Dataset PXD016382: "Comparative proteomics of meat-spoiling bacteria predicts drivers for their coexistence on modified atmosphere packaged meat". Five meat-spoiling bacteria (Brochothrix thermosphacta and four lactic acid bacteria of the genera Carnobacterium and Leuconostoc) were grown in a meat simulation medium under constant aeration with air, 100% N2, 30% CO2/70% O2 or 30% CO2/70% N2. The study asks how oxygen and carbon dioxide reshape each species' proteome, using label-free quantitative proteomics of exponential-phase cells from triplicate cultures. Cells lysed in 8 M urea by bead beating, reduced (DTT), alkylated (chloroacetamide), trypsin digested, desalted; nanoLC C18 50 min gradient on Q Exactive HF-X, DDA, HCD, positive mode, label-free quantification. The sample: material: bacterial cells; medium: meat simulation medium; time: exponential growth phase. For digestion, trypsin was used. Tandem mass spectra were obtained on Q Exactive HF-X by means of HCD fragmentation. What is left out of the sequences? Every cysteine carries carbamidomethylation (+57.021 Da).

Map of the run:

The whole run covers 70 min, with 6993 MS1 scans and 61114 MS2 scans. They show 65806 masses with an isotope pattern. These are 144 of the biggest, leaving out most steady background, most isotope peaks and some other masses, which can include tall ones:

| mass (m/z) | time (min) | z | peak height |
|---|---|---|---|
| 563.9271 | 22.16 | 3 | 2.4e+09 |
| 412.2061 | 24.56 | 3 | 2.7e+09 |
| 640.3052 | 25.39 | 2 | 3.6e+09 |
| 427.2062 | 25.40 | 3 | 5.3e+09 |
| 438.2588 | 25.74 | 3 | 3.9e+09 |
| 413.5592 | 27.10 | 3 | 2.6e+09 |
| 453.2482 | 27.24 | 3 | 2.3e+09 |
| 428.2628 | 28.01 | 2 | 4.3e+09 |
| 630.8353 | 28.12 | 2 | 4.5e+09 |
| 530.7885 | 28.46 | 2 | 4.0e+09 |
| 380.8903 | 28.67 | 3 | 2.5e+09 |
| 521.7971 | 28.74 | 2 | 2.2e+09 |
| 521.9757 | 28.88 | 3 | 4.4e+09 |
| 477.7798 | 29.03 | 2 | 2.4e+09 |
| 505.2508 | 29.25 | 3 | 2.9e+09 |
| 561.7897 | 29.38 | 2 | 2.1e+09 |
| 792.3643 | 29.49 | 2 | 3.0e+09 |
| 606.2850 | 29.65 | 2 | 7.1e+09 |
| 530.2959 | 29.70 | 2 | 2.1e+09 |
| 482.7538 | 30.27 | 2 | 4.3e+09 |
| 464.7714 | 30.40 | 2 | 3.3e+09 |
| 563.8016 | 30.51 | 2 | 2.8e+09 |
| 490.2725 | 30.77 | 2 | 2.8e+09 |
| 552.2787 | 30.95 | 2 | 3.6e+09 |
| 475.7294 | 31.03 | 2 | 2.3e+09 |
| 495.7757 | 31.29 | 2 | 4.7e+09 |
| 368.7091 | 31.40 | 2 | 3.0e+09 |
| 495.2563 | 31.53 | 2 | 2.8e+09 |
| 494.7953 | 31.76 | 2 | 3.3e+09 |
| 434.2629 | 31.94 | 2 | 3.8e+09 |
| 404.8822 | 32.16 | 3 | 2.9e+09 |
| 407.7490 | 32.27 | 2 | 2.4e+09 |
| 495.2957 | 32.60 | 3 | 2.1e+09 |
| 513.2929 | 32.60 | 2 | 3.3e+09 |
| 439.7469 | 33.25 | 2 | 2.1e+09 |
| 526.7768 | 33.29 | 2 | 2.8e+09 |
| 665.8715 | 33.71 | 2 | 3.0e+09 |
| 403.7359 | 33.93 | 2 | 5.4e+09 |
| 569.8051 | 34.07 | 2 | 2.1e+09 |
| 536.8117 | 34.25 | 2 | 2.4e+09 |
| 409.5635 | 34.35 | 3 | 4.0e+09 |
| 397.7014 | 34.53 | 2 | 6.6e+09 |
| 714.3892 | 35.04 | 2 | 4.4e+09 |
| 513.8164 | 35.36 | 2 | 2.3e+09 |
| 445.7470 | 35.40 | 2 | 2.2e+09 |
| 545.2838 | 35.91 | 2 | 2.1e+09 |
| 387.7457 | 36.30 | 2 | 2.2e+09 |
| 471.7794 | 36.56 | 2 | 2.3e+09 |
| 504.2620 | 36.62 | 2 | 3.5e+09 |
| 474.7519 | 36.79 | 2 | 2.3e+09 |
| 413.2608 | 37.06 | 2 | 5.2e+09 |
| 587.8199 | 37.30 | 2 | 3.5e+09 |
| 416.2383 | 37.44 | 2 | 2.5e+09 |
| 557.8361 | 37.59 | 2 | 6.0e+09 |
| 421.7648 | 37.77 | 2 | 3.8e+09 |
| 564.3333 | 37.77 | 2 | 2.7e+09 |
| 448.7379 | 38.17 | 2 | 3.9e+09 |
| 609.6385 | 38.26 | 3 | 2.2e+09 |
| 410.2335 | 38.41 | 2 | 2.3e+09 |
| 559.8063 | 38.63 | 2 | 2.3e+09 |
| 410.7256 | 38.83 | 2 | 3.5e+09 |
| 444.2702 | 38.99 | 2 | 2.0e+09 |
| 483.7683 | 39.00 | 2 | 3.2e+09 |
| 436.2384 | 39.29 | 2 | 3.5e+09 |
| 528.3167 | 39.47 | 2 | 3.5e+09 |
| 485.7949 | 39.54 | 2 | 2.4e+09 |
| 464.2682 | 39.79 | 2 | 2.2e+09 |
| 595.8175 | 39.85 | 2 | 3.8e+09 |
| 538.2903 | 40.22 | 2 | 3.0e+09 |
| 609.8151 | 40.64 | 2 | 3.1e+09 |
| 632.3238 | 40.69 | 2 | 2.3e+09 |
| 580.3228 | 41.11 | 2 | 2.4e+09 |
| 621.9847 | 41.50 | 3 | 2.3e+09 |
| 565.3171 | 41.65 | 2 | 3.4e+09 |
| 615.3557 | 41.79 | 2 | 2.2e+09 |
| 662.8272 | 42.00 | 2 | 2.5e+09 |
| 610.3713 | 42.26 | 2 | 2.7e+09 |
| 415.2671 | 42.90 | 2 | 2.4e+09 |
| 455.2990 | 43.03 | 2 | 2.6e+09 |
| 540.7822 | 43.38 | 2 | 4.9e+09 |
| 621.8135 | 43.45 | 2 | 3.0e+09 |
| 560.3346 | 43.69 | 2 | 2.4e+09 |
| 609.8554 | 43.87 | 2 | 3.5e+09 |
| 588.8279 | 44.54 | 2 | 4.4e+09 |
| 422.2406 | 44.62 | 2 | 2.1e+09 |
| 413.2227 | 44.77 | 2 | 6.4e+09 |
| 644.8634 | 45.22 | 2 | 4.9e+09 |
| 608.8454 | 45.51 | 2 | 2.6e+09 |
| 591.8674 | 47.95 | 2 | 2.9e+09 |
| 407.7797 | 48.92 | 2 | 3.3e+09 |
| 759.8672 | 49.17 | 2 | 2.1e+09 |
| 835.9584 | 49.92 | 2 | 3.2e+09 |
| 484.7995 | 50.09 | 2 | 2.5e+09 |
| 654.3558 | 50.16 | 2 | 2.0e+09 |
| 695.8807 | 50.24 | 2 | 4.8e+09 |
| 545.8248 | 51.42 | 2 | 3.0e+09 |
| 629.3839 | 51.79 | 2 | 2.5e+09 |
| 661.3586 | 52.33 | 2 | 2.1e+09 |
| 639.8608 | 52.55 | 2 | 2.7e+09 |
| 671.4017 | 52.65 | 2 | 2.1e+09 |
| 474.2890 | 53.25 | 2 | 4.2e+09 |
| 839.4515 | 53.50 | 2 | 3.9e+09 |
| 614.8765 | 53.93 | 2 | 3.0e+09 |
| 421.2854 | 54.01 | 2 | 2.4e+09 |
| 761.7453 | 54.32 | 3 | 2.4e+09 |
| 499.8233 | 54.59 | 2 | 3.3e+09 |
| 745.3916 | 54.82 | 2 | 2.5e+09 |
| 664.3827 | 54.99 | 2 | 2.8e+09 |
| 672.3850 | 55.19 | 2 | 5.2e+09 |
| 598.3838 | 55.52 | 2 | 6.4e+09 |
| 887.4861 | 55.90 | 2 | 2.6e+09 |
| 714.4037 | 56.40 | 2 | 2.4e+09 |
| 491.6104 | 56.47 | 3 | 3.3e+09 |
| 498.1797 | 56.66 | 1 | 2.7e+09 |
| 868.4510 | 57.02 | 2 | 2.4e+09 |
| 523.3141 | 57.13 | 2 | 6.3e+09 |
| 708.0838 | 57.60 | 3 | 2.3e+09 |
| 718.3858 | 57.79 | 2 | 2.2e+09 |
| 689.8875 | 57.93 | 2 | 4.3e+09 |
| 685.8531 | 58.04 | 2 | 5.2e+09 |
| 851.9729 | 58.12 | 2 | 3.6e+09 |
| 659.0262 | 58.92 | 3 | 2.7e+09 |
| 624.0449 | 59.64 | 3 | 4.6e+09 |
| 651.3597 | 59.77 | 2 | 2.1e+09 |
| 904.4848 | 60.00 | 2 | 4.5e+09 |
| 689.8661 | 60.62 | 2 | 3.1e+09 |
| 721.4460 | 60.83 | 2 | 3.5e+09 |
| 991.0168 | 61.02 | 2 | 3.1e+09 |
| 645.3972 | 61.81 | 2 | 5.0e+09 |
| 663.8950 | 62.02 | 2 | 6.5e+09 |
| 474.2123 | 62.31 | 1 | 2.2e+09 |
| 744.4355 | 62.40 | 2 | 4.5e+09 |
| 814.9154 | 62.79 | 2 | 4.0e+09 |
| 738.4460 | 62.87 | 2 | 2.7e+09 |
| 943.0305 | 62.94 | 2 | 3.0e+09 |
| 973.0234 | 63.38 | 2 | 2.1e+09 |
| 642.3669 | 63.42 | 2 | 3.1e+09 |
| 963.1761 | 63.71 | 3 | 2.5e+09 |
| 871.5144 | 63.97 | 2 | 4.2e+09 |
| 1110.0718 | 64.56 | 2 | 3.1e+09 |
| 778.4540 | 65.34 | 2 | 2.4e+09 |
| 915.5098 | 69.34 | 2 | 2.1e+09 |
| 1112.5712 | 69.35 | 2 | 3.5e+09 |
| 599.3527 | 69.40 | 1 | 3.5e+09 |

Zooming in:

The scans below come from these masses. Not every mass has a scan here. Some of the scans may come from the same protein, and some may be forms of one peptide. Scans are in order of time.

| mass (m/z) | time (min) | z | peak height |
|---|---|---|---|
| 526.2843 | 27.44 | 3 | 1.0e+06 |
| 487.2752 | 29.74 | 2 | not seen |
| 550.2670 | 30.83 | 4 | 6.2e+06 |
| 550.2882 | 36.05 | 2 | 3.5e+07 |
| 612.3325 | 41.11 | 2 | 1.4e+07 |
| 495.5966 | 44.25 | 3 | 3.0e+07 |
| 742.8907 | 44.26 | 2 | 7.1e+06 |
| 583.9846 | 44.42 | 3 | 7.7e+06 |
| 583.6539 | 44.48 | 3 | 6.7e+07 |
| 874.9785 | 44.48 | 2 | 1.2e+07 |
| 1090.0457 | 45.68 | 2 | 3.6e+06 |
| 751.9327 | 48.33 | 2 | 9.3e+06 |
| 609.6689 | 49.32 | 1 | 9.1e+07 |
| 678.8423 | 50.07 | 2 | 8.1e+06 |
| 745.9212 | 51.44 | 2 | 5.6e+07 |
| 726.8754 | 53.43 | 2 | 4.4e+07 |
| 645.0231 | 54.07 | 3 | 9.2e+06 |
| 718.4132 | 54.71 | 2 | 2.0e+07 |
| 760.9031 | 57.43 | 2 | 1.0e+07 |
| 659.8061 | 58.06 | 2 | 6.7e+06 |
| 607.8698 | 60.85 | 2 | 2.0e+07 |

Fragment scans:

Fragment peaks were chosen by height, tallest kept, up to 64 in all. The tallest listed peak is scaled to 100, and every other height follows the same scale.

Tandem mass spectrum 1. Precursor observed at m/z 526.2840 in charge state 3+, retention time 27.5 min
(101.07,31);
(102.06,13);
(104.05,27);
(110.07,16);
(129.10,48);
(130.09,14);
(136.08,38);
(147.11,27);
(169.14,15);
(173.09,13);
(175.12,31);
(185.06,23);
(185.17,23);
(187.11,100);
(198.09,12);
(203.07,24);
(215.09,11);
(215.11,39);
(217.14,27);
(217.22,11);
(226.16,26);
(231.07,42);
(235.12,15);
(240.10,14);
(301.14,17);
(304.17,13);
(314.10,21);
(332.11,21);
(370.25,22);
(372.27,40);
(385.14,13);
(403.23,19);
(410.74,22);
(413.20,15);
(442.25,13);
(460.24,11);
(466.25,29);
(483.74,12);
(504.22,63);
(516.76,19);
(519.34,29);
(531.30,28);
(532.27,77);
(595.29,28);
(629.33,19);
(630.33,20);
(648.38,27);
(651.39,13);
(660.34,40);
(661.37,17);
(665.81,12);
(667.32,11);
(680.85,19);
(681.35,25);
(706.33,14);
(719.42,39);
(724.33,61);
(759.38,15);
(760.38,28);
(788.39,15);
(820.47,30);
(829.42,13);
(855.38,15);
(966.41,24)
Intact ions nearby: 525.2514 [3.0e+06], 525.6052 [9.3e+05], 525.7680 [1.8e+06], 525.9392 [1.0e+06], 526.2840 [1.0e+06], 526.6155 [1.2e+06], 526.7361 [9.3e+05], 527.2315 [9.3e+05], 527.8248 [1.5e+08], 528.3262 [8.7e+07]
Rank 1: KQIYQQQEQVER
Confidence: 99%
What each peak is:
175.12  y1 +R
304.17  y2 +E
403.23  y3 +V
531.30  y4 +Q
660.34  y5 +E
788.39  y6 +Q
370.25  b3 +KQI
661.37  b5 +YQ
595.29  y9-H2O^2
101.07  imm Q
102.06  imm E
136.08  imm Y

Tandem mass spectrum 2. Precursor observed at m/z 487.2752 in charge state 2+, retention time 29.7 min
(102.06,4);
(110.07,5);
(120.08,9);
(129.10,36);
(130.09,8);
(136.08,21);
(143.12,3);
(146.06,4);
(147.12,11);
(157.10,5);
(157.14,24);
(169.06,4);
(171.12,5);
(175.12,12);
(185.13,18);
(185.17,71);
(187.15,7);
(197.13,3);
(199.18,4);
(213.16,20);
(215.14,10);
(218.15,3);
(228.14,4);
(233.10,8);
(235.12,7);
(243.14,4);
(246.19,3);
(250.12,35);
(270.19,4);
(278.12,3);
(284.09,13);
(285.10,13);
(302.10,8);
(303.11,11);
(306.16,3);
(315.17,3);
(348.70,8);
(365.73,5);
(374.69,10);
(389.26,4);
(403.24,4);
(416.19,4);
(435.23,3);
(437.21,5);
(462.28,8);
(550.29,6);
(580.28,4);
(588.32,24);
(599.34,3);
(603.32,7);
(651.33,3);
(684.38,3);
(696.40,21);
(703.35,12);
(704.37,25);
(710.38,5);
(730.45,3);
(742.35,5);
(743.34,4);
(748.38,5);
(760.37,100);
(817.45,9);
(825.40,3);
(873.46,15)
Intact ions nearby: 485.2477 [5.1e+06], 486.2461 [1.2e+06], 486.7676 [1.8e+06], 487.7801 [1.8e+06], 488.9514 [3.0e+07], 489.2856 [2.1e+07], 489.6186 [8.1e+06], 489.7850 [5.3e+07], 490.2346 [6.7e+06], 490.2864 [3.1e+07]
Rank 1: unassigned

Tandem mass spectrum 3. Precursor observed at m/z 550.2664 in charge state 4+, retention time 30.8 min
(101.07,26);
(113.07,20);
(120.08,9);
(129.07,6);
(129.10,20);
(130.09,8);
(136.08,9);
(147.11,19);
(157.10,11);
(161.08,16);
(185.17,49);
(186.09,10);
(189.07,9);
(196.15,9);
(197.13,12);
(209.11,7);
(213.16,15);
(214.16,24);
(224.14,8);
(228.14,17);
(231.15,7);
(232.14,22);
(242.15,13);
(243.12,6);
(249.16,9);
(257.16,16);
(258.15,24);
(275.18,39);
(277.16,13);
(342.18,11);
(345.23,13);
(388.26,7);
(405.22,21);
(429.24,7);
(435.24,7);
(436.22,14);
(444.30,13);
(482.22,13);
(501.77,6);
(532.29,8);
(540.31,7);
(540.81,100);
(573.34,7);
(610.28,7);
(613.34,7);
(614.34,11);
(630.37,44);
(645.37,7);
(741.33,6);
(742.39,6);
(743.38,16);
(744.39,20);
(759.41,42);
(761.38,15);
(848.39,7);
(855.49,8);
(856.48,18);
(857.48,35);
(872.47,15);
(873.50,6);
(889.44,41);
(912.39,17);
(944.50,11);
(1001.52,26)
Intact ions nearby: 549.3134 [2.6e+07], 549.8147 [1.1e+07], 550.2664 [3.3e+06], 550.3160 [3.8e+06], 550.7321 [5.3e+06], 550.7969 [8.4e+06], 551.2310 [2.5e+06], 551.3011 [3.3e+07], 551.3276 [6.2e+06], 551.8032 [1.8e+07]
Rank 1: no peptide assigned

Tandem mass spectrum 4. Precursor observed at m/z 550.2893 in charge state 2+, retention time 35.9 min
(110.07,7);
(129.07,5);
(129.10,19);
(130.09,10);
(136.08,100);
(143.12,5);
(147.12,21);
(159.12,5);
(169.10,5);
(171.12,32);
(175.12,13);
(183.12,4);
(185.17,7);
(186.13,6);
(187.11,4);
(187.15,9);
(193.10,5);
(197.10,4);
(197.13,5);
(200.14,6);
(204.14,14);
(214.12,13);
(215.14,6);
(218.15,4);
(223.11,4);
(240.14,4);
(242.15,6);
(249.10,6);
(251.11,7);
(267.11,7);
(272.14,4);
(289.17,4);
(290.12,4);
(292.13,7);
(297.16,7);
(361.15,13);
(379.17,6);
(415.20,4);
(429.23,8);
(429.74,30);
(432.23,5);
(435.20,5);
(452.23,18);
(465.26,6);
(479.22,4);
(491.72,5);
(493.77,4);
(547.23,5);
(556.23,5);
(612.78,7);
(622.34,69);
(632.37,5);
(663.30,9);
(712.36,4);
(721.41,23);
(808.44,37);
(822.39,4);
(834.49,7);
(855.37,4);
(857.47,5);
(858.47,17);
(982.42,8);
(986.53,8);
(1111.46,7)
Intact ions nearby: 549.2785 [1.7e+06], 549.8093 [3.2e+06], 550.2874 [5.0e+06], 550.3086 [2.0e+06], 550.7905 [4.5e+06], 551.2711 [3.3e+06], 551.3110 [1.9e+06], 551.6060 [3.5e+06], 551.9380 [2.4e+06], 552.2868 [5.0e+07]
Rank 1: AGYSVAVYNR
Confidence: 99%
What each peak is:
175.12  y1 +R
289.17  y2 +N
452.23  y3 +Y
622.34  y5 +AV
721.41  y6 +V
808.44  y7 +S
129.07  b2 +AG
292.13  b3 +Y
379.17  b4 +S
272.14  y2-NH3
435.20  y3-NH3
361.15  b4-H2O
136.08  imm Y

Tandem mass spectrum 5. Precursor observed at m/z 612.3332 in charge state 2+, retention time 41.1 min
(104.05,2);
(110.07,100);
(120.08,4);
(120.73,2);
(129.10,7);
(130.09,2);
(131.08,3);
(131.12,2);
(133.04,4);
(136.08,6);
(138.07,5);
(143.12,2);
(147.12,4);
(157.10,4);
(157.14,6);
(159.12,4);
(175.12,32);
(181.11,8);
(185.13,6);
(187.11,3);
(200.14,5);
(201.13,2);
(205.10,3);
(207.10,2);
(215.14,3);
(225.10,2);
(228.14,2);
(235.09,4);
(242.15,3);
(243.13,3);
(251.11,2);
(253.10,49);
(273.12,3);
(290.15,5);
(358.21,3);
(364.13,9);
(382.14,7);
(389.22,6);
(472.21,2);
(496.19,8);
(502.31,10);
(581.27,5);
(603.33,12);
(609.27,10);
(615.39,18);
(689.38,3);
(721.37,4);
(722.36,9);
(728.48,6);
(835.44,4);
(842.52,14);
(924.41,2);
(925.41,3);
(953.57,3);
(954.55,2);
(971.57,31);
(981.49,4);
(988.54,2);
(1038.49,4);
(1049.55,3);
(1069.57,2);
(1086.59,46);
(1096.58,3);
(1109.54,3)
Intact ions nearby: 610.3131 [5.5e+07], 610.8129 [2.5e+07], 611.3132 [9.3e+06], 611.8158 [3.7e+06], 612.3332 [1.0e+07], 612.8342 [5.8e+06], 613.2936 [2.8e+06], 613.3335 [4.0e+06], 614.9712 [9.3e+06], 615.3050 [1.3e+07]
Rank 1: HDENILLVDR
Confidence: 99%
What each peak is:
175.12  y1 +R
290.15  y2 +D
389.22  y3 +V
502.31  y4 +L
615.39  y5 +L
728.48  y6 +I
842.52  y7 +N
971.57  y8 +E
1086.59  y9 +D
253.10  b2 +HD
382.14  b3 +E
496.19  b4 +N
609.27  b5 +I
722.36  b6 +L
835.44  b7 +L
1049.55  b9 +VD
273.12  y2-NH3
954.55  y8-NH3
1069.57  y9-NH3
235.09  b2-H2O
364.13  b3-H2O
225.10  a2
581.27  a5
603.33  precursor-H2O^2
200.14  int. NI-CO
228.14  int. NI
110.07  imm H

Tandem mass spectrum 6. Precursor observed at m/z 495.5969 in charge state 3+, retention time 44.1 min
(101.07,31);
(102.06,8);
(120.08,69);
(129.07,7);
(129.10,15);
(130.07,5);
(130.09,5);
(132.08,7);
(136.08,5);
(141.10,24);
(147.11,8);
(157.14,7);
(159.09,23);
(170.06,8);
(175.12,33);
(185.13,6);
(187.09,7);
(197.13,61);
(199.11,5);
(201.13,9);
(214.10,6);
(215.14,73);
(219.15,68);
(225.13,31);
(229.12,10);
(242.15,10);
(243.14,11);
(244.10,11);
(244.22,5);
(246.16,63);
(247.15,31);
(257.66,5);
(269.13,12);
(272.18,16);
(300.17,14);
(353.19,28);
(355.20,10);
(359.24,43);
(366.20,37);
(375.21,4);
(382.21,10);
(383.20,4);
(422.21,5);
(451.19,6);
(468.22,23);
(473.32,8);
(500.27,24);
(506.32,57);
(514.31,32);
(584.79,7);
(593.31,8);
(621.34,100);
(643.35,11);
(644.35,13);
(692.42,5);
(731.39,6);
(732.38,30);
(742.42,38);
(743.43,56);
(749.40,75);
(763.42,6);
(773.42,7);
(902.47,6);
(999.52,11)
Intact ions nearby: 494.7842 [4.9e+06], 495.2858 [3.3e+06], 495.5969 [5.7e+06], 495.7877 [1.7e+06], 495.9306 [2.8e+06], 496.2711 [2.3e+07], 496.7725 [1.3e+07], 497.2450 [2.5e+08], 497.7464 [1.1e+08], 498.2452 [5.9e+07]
Rank 1: LWWPEGNEPTKK
Confidence: 90%
What each peak is:
147.11  y1 +K
473.32  y4 +PTK
773.42  y7 +GNE
902.47  y8 +E
999.52  y9 +P
500.27  y9^2
593.31  y10^2 +W
300.17  b2 +LW
129.10  y1-H2O
130.09  y1-NH3
584.79  y10-NH3^2
272.18  a2
102.06  imm E
159.09  imm W

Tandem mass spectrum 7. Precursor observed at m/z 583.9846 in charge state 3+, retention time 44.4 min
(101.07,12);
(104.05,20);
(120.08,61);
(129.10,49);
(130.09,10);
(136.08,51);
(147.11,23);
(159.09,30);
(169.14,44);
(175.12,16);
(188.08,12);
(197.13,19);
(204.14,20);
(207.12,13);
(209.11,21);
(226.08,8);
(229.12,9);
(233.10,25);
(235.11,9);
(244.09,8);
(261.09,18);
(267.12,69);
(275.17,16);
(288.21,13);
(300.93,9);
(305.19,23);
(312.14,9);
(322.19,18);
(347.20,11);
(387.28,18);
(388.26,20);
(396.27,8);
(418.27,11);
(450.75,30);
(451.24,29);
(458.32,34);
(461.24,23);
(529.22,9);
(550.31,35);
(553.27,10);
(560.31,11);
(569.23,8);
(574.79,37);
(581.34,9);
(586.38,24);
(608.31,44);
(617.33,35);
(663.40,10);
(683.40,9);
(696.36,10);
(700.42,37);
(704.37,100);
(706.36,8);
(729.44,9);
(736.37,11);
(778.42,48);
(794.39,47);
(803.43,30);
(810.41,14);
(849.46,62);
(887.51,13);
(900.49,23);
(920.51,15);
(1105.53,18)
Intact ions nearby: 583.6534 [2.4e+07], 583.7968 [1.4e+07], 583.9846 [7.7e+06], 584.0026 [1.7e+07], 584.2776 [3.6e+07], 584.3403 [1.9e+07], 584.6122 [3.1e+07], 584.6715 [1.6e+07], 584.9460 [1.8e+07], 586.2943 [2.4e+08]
Rank 1: AHIEVLDAPVSGGDLGAK via the M+1 peak
Confidence: 99%
What each peak is:
147.11  y1 +K
275.17  y3 +GA
388.26  y4 +L
560.31  y6 +GD
617.33  y7 +G
704.37  y8 +S
803.43  y9 +V
900.49  y10 +P
450.75  y10^2
209.11  b2 +AH
322.19  b3 +I
451.24  b4 +E
550.31  b5 +V
778.42  b7 +LD
849.46  b8 +A
129.10  y1-H2O
130.09  y1-NH3

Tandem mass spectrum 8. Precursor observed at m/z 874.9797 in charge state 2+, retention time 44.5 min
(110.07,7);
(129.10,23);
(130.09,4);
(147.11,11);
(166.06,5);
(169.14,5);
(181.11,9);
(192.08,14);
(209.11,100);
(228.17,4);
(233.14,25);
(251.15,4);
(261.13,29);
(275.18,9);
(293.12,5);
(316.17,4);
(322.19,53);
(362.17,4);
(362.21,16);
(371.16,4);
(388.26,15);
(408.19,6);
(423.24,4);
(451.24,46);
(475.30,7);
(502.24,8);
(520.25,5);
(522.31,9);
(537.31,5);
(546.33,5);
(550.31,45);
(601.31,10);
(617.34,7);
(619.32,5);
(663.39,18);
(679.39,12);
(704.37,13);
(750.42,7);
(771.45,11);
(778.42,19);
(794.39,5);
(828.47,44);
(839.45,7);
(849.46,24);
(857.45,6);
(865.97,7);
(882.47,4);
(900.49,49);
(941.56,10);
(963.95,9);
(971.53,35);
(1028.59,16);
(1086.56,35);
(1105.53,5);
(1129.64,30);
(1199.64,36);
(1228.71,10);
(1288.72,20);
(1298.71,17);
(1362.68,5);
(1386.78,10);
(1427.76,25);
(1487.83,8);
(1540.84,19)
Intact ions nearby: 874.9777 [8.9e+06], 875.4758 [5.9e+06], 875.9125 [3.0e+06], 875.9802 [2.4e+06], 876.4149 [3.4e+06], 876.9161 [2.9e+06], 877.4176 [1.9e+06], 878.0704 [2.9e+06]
Rank 1: AHIEVLDAPVSGGDLGAK
Confidence: 99%
What each peak is:
147.11  y1 +K
275.18  y3 +GA
388.26  y4 +L
617.34  y7 +GGD
704.37  y8 +S
900.49  y10 +PV
971.53  y11 +A
1086.56  y12 +D
1199.64  y13 +L
1298.71  y14 +V
1427.76  y15 +E
1540.84  y16 +I
839.45  y17^2 +H
209.11  b2 +AH
322.19  b3 +I
451.24  b4 +E
550.31  b5 +V
663.39  b6 +L
778.42  b7 +D
849.46  b8 +A
129.10  y1-H2O
130.09  y1-NH3
882.47  y10-H2O
181.11  a2
423.24  a4
522.31  a5
750.42  a7
865.97  precursor-H2O^2
251.15  int. HI
110.07  imm H

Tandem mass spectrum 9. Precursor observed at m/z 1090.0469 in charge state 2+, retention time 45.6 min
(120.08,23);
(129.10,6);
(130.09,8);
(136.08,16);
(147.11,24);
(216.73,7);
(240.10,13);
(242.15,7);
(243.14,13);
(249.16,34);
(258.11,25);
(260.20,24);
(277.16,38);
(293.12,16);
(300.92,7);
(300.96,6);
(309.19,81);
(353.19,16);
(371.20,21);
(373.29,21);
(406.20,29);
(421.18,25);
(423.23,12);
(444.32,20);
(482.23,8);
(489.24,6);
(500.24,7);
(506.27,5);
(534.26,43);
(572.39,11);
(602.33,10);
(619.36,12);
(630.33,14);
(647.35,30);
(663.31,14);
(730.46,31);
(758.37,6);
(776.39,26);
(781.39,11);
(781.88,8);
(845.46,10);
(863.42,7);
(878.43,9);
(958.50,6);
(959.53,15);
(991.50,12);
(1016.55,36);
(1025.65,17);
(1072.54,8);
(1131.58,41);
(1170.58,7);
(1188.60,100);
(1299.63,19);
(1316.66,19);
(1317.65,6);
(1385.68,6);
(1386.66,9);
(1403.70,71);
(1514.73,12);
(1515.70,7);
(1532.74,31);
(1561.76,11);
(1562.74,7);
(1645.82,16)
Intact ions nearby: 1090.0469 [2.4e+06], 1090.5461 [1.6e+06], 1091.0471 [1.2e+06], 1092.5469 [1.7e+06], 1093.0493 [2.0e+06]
Rank 1: LYEQLESQGN(deam)GNDGTQALIK
Confidence: 99%
What each peak is:
147.11  y1 +K
260.20  y2 +I
373.29  y3 +L
444.32  y4 +A
572.39  y5 +Q
730.46  y7 +GT
959.53  y9 +ND
1016.55  y10 +G
1131.58  y11 +N(deam)
1188.60  y12 +G
1316.66  y13 +Q
1403.70  y14 +S
1532.74  y15 +E
1645.82  y16 +L
277.16  b2 +LY
406.20  b3 +E
534.26  b4 +Q
647.35  b5 +L
776.39  b6 +E
863.42  b7 +S
129.10  y1-H2O
130.09  y1-NH3
1170.58  y12-H2O
1299.63  y13-NH3
1385.68  y14-H2O
1386.66  y14-NH3
1514.73  y15-H2O
1515.70  y15-NH3
630.33  b5-NH3
249.16  a2
506.27  a4
619.36  a5
240.10  int. EQ-H2O
242.15  int. QL
243.14  int. LE
258.11  int. EQ
293.12  int. YE
353.19  int. EQL-H2O
371.20  int. EQL
421.18  int. YEQ
500.24  int. EQLE
136.08  imm Y

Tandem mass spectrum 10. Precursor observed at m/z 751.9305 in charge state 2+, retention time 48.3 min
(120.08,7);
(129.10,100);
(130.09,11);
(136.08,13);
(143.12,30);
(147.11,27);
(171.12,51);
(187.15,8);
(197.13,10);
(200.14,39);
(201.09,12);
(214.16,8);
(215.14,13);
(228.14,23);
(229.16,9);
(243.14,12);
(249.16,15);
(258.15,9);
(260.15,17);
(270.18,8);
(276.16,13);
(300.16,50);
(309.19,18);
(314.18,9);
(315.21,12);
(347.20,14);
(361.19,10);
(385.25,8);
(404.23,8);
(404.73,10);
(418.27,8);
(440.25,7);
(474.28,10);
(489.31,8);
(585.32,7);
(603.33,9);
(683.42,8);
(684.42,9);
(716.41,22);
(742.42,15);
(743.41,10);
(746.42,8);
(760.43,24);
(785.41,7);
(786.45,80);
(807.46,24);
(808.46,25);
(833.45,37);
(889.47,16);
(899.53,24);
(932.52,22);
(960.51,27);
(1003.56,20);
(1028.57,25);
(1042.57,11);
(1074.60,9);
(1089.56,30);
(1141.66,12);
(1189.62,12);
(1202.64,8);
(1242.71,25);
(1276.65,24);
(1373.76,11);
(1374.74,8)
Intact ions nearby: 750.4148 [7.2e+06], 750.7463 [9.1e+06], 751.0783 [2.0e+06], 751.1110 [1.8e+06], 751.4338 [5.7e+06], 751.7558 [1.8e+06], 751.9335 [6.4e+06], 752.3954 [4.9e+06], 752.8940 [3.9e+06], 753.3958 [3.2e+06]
Rank 1: KMTIELPGTALAEK via the M+1 peak
Confidence: 99%
What each peak is:
147.11  y1 +K
276.16  y2 +E
347.20  y3 +A
786.45  y8
899.53  y9 +L
1028.57  y10 +E
1141.66  y11 +I
1242.71  y12 +T
1373.76  y13 +M
260.15  b2 +KM
361.19  b3 +T
474.28  b4 +I
603.33  b5 +E
716.41  b6 +L
1042.57  b10
129.10  y1-H2O
130.09  y1-NH3
258.15  y2-H2O
585.32  b5-H2O
742.42  precursor-H2O^2
314.18  int. LAE
440.25  int. PGTAL

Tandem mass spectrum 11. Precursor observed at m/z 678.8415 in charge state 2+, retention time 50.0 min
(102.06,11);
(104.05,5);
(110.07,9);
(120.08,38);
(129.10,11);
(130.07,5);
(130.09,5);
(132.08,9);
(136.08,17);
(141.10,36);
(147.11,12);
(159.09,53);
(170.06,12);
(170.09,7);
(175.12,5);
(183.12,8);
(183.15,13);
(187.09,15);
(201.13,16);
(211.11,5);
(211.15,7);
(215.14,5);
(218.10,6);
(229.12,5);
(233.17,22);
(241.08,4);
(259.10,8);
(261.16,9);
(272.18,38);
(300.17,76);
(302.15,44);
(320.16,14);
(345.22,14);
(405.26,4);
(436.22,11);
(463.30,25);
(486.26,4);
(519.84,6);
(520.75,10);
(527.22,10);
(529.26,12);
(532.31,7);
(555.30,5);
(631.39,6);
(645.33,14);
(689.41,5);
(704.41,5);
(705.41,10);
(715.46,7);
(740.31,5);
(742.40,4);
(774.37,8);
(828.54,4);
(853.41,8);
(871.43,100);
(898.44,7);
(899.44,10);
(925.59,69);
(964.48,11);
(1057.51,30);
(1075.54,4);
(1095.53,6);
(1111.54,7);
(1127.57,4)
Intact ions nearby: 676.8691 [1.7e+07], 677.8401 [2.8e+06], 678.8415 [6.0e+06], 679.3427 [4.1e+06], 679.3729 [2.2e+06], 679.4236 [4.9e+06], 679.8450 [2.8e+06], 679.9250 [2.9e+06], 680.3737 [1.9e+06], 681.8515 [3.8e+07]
Relative to scan 6, this peptide measures about 128.10 Da lighter. Recurring here: scan 6's b2 and y1. Shifted by that mass, divided by the ion's charge: scan 6's y4 to 345.22 (y3 here), y7 to 645.33 (y6 here), y8 to 774.37 (y7 here), y9 to 871.43 (y8 here), y9^2 to 436.22 (y8^2 here).
Rank 1: LWWPEGNEPTK
Confidence: 90%
What each peak is:
147.11  y1 +K
345.22  y3 +PT
645.33  y6 +GNE
774.37  y7 +E
871.43  y8 +P
436.22  y8^2
1057.51  y9 +W
529.26  y9^2
300.17  b2 +LW
486.26  b3 +W
129.10  y1-H2O
130.09  y1-NH3
520.75  y9-NH3^2
272.18  a2
527.22  int. PEGNE
102.06  imm E
159.09  imm W
Likely interfering peptide: ATFLPLTTIKPR/2 at m/z 679.42, with y1 175.12, b3 320.16, y6 715.46, y7 828.54, y8 925.59

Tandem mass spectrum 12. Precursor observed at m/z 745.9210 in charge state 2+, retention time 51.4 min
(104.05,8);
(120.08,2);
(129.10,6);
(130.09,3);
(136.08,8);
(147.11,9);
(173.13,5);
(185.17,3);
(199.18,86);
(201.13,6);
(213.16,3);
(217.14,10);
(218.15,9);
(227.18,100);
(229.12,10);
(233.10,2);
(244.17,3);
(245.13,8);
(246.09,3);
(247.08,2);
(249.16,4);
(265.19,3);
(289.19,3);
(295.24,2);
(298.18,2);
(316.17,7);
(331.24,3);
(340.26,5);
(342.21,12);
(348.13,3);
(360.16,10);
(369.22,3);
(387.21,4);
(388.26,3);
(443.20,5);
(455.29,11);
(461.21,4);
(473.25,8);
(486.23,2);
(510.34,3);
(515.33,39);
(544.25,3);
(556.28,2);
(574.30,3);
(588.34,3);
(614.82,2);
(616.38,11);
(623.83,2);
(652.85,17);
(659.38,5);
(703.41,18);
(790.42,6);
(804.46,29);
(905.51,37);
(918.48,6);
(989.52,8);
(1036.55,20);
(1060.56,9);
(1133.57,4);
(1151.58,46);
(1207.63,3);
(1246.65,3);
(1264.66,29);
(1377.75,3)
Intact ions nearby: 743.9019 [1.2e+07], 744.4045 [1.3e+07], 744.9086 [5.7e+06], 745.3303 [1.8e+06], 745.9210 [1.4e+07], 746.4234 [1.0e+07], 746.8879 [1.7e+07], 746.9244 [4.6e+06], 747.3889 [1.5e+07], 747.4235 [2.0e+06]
Rank 1: ILIDMTTSTPSLAK
Confidence: 99%
What each peak is:
147.11  y1 +K
218.15  y2 +A
331.24  y3 +L
515.33  y5 +PS
616.38  y6 +T
703.41  y7 +S
804.46  y8 +T
905.51  y9 +T
1036.55  y10 +M
1151.58  y11 +D
1264.66  y12 +I
1377.75  y13 +L
227.18  b2 +IL
340.26  b3 +I
455.29  b4 +D
129.10  y1-H2O
130.09  y1-NH3
201.13  y2-NH3
1133.57  y11-H2O
1246.65  y12-H2O
623.83  y12-H2O^2
199.18  a2
229.12  int. ID
233.10  int. MT
247.08  int. DM
298.18  int. PSL
342.21  int. LID
348.13  int. DMT
360.16  int. IDM
369.22  int. PSLA
461.21  int. IDMT
473.25  int. LIDM
104.05  imm M

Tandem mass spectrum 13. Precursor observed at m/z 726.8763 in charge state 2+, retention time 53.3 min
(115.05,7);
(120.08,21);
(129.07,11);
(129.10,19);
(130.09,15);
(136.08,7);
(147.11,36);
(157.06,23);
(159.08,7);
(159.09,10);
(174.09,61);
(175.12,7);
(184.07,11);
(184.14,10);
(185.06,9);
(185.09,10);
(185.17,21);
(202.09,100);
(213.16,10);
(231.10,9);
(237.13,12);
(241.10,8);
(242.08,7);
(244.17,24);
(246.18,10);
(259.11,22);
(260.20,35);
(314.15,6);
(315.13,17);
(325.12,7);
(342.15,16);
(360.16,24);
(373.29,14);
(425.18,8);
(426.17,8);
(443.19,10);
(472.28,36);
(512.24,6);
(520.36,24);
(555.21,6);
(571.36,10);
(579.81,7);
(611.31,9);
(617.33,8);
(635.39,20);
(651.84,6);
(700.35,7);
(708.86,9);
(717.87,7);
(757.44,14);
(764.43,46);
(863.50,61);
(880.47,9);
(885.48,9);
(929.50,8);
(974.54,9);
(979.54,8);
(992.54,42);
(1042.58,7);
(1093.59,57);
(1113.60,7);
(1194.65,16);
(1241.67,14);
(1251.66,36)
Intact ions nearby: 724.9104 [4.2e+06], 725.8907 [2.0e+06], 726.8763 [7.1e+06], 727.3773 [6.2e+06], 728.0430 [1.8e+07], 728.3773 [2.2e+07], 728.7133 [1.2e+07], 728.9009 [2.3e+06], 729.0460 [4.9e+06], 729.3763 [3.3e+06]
Rank 1: unidentified

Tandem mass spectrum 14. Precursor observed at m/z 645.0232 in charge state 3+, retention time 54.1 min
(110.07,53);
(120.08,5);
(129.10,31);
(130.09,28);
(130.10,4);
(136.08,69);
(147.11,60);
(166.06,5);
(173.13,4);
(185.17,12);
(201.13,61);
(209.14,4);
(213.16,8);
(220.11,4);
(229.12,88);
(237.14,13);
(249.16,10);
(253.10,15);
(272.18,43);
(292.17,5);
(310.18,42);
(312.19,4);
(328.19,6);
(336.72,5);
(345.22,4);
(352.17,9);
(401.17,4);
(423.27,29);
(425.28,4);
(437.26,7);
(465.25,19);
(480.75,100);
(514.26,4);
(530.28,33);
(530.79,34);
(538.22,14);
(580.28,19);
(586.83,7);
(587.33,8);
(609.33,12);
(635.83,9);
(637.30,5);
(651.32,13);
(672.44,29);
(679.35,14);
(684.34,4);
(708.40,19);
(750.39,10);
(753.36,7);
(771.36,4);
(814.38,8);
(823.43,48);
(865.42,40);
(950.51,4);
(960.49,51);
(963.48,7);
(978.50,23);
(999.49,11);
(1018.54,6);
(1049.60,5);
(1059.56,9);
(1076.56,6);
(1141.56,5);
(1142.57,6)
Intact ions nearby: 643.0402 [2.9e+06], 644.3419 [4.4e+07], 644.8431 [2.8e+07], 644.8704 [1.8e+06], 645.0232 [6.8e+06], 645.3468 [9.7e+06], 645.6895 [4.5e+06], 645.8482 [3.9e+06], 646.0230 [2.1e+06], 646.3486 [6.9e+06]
Rank 1: STHSGTISIDYVPTLLTK
Confidence: 90%
What each peak is:
147.11  y1 +K
672.44  y6
336.72  y6^2
1049.60  y9 +DYV
684.34  b7
999.49  b10 +SID
129.10  y1-H2O
130.09  y1-NH3
753.36  b8-H2O
312.19  int. PTL
425.28  int. PTLL
110.07  imm H
136.08  imm Y
Likely interfering peptide: DLVHDVADLYK/2 at m/z 644.34, with b2 229.12, y2 310.18, b3 328.19, y3 423.27, b4 465.25, b5 580.28, y5 609.33, b6 679.35, y6 708.40, b7 750.39, y7 823.43, b8 865.42, y8 960.49, b9 978.50, y9 1059.56

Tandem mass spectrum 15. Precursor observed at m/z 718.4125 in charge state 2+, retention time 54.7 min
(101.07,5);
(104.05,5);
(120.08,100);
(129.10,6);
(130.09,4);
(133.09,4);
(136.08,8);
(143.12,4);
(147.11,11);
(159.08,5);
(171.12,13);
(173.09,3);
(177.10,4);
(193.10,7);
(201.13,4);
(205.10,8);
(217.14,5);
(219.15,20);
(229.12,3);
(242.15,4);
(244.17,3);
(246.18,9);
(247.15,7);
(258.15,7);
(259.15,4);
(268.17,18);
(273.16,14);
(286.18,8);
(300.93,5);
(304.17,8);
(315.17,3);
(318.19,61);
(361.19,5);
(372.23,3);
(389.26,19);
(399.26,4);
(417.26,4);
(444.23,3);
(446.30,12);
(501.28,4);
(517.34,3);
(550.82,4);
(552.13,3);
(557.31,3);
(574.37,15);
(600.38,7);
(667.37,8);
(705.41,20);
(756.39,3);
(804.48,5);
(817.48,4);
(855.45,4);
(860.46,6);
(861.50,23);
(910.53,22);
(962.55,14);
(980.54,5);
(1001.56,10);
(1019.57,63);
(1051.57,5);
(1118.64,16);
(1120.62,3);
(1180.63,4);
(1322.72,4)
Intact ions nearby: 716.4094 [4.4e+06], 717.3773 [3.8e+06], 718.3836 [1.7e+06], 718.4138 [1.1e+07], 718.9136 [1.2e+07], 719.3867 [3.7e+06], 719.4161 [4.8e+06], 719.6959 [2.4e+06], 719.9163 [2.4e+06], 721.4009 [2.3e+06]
Rank 1: IGFVGTGVMGASIVK
Confidence: 99%
What each peak is:
147.11  y1 +K
246.18  y2 +V
446.30  y4 +SI
517.34  y5 +A
574.37  y6 +G
705.41  y7 +M
804.48  y8 +V
861.50  y9 +G
962.55  y10 +T
1019.57  y11 +G
1118.64  y12 +V
1322.72  y14 +GF
171.12  b2 +IG
318.19  b3 +F
417.26  b4 +V
129.10  y1-H2O
130.09  y1-NH3
1001.56  y11-H2O
501.28  y11-H2O^2
550.82  y12-H2O^2
557.31  b6-H2O
143.12  a2
389.26  a4
159.08  int. GT
177.10  int. GF-CO
201.13  int. SI
205.10  int. GF
219.15  int. FV-CO
247.15  int. FV
258.15  int. VGT
304.17  int. GFV
315.17  int. VGTG
361.19  int. GFVG
104.05  imm M
120.08  imm F

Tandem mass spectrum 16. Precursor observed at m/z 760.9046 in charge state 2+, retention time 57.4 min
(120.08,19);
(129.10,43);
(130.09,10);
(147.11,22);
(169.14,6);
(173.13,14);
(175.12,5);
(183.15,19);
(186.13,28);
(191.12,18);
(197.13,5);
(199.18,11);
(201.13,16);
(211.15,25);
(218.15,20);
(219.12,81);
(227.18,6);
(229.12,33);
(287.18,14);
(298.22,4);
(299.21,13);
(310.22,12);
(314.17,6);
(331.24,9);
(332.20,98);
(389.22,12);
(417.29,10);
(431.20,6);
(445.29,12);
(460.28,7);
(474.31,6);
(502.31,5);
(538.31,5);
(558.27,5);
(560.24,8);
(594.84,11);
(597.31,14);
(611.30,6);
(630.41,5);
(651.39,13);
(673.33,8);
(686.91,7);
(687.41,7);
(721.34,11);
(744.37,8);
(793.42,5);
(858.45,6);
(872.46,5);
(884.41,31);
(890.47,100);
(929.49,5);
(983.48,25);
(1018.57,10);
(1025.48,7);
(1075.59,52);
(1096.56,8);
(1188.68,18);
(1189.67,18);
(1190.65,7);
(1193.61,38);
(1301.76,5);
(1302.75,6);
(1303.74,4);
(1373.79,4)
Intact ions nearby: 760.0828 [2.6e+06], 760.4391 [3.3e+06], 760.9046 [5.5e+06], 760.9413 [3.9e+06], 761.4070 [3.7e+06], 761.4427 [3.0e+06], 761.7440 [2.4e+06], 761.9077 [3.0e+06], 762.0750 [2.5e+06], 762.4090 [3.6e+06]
Rank 1: IDVPLVYYYGYR
Confidence: 99%
What each peak is:
175.12  y1 +R
558.27  y4 +YGY
721.34  y5 +Y
884.41  y6 +Y
983.48  y7 +V
1096.56  y8 +L
1193.61  y9 +P
597.31  y9^2
229.12  b2 +ID
201.13  a2

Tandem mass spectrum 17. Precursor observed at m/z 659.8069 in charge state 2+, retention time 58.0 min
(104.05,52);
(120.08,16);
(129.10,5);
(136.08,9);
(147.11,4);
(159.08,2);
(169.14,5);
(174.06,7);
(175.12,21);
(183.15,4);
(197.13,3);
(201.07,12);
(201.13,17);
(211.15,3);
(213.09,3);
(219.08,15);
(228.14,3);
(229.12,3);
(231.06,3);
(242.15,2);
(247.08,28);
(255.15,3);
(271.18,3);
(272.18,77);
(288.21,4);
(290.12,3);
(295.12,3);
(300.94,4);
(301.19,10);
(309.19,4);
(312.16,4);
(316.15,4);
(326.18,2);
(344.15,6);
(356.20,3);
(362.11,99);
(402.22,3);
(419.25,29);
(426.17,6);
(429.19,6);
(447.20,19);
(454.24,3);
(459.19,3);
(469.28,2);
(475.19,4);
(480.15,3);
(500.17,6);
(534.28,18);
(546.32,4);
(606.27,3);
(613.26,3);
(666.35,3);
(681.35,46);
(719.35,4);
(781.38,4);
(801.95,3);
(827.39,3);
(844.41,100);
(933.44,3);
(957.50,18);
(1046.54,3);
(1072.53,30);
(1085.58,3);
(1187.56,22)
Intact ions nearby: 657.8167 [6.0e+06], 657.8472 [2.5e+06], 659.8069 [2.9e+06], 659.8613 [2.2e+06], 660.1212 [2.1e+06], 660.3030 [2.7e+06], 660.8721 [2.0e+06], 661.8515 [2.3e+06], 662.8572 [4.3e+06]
Rank 1: MDDIYFDMLR
Confidence: 99%
What each peak is:
175.12  y1 +R
288.21  y2 +L
419.25  y3 +M
534.28  y4 +D
681.35  y5 +F
844.41  y6 +Y
957.50  y7 +I
1072.53  y8 +D
1187.56  y9 +D
247.08  b2 +MD
362.11  b3 +D
475.19  b4 +I
271.18  y2-NH3
402.22  y3-NH3
827.39  y6-NH3
219.08  a2
447.20  a4
201.13  int. DI-CO
229.12  int. DI
231.06  int. DD
344.15  int. DDI
426.17  int. YFD
104.05  imm M
120.08  imm F
136.08  imm Y

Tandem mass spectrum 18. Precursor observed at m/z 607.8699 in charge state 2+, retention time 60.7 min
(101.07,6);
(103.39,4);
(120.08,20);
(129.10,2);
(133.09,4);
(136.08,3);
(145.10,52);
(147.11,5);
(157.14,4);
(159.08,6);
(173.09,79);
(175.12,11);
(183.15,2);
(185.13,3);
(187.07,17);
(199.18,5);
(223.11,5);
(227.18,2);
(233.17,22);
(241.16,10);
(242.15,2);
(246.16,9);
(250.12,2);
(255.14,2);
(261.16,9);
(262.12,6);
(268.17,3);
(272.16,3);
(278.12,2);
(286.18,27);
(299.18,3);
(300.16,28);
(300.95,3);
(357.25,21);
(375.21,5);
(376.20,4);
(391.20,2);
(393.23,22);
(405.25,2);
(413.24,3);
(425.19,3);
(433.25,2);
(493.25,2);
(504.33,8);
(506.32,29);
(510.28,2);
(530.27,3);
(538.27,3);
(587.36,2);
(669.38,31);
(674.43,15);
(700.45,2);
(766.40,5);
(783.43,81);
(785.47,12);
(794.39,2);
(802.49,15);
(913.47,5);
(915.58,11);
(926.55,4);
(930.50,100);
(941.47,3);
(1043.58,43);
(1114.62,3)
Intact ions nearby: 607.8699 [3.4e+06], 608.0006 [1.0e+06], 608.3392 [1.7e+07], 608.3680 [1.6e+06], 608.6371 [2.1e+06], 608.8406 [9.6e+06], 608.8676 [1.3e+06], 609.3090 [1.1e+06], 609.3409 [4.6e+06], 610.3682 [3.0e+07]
Rank 1: DALIQGIFPLK
Confidence: 99%
What each peak is:
147.11  y1 +K
357.25  y3 +PL
504.33  y4 +F
674.43  y6 +GI
802.49  y7 +Q
915.58  y8 +I
187.07  b2 +DA
300.16  b3 +L
413.24  b4 +I
129.10  y1-H2O
785.47  y7-NH3
159.08  a2
272.16  a3
299.18  int. IQG
101.07  imm Q
120.08  imm F
Likely interfering peptide: TALFNYLFAR/2 at m/z 608.34, with b2 173.09, y1 175.12, y2 246.16, b3 286.18, y3 393.23, b4 433.25, y4 506.32, y5 669.38, y6 783.43, y7 930.50, y8 1043.58, y9 1114.62

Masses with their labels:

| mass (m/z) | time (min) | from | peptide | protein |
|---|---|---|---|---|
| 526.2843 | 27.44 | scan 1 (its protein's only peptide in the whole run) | KQIYQQQEQVER | Uncharacterized protein (A0A7Z8D130) (rests on one peptide) |
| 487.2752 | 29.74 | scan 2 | unassigned | - |
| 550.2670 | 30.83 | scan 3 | unassigned | - |
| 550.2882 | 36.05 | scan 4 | AGYSVAVYNR | Oxidoreductase (A0A7Z8G4S7) |
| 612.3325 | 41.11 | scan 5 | HDENILLVDR | Membrane protein 6-pyruvoyl-tetrahydropterin synthase-related domain-containing protein (A0A7Z8D0A2) |
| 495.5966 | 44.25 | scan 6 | LWWPEGNEPTKK | Oxidoreductase (A0A7Z8G4S7) |
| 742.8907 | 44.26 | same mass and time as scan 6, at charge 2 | LWWPEGNEPTKK | Oxidoreductase (A0A7Z8G4S7) |
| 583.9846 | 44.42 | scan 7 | AHIEVLDAPVSGGDLGAK via the M+1 peak | Oxidoreductase (A0A7Z8G4S7) |
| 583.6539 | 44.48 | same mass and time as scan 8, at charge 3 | AHIEVLDAPVSGGDLGAK | Oxidoreductase (A0A7Z8G4S7) |
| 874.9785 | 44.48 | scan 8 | AHIEVLDAPVSGGDLGAK | Oxidoreductase (A0A7Z8G4S7) |
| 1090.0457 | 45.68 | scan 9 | LYEQLESQGN(deam)GNDGTQALIK | Oxidoreductase (A0A7Z8G4S7) |
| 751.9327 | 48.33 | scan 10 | KMTIELPGTALAEK via the M+1 peak | Oxidoreductase (A0A7Z8G4S7) |
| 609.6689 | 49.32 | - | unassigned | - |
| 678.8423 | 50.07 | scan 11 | LWWPEGNEPTK | Oxidoreductase (A0A7Z8G4S7) |
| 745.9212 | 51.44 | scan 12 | ILIDMTTSTPSLAK | Oxidoreductase (A0A7Z8G4S7) |
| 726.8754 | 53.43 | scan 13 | unassigned | - |
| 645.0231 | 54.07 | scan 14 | STHSGTISIDYVPTLLTK | Membrane protein 6-pyruvoyl-tetrahydropterin synthase-related domain-containing protein (A0A7Z8D0A2) |
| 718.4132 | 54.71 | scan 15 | IGFVGTGVMGASIVK | Oxidoreductase (A0A7Z8G4S7) |
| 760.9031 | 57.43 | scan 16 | IDVPLVYYYGYR | Membrane protein 6-pyruvoyl-tetrahydropterin synthase-related domain-containing protein (A0A7Z8D0A2) |
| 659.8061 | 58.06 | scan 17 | MDDIYFDMLR | Membrane protein 6-pyruvoyl-tetrahydropterin synthase-related domain-containing protein (A0A7Z8D0A2) |
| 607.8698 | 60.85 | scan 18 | DALIQGIFPLK | Membrane protein 6-pyruvoyl-tetrahydropterin synthase-related domain-containing protein (A0A7Z8D0A2) |

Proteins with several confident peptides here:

- Scans 4, 6, 7, 8, 9, 10, 11, 12 and 15: 8 peptides of Oxidoreductase (CKN69_08000, A0A7Z8G4S7). These scans cover residues 4-18, 23-32, 90-103, 112-129 and 250-295 of its 295 residues.
- Scans 5, 14, 16, 17 and 18: 5 peptides of Membrane protein 6-pyruvoyl-tetrahydropterin synthase-related domain-containing protein (CKN69_04075, A0A7Z8D0A2). These scans cover residues 34-43, 49-59, 444-453, 474-485 and 515-532 of its 558 residues.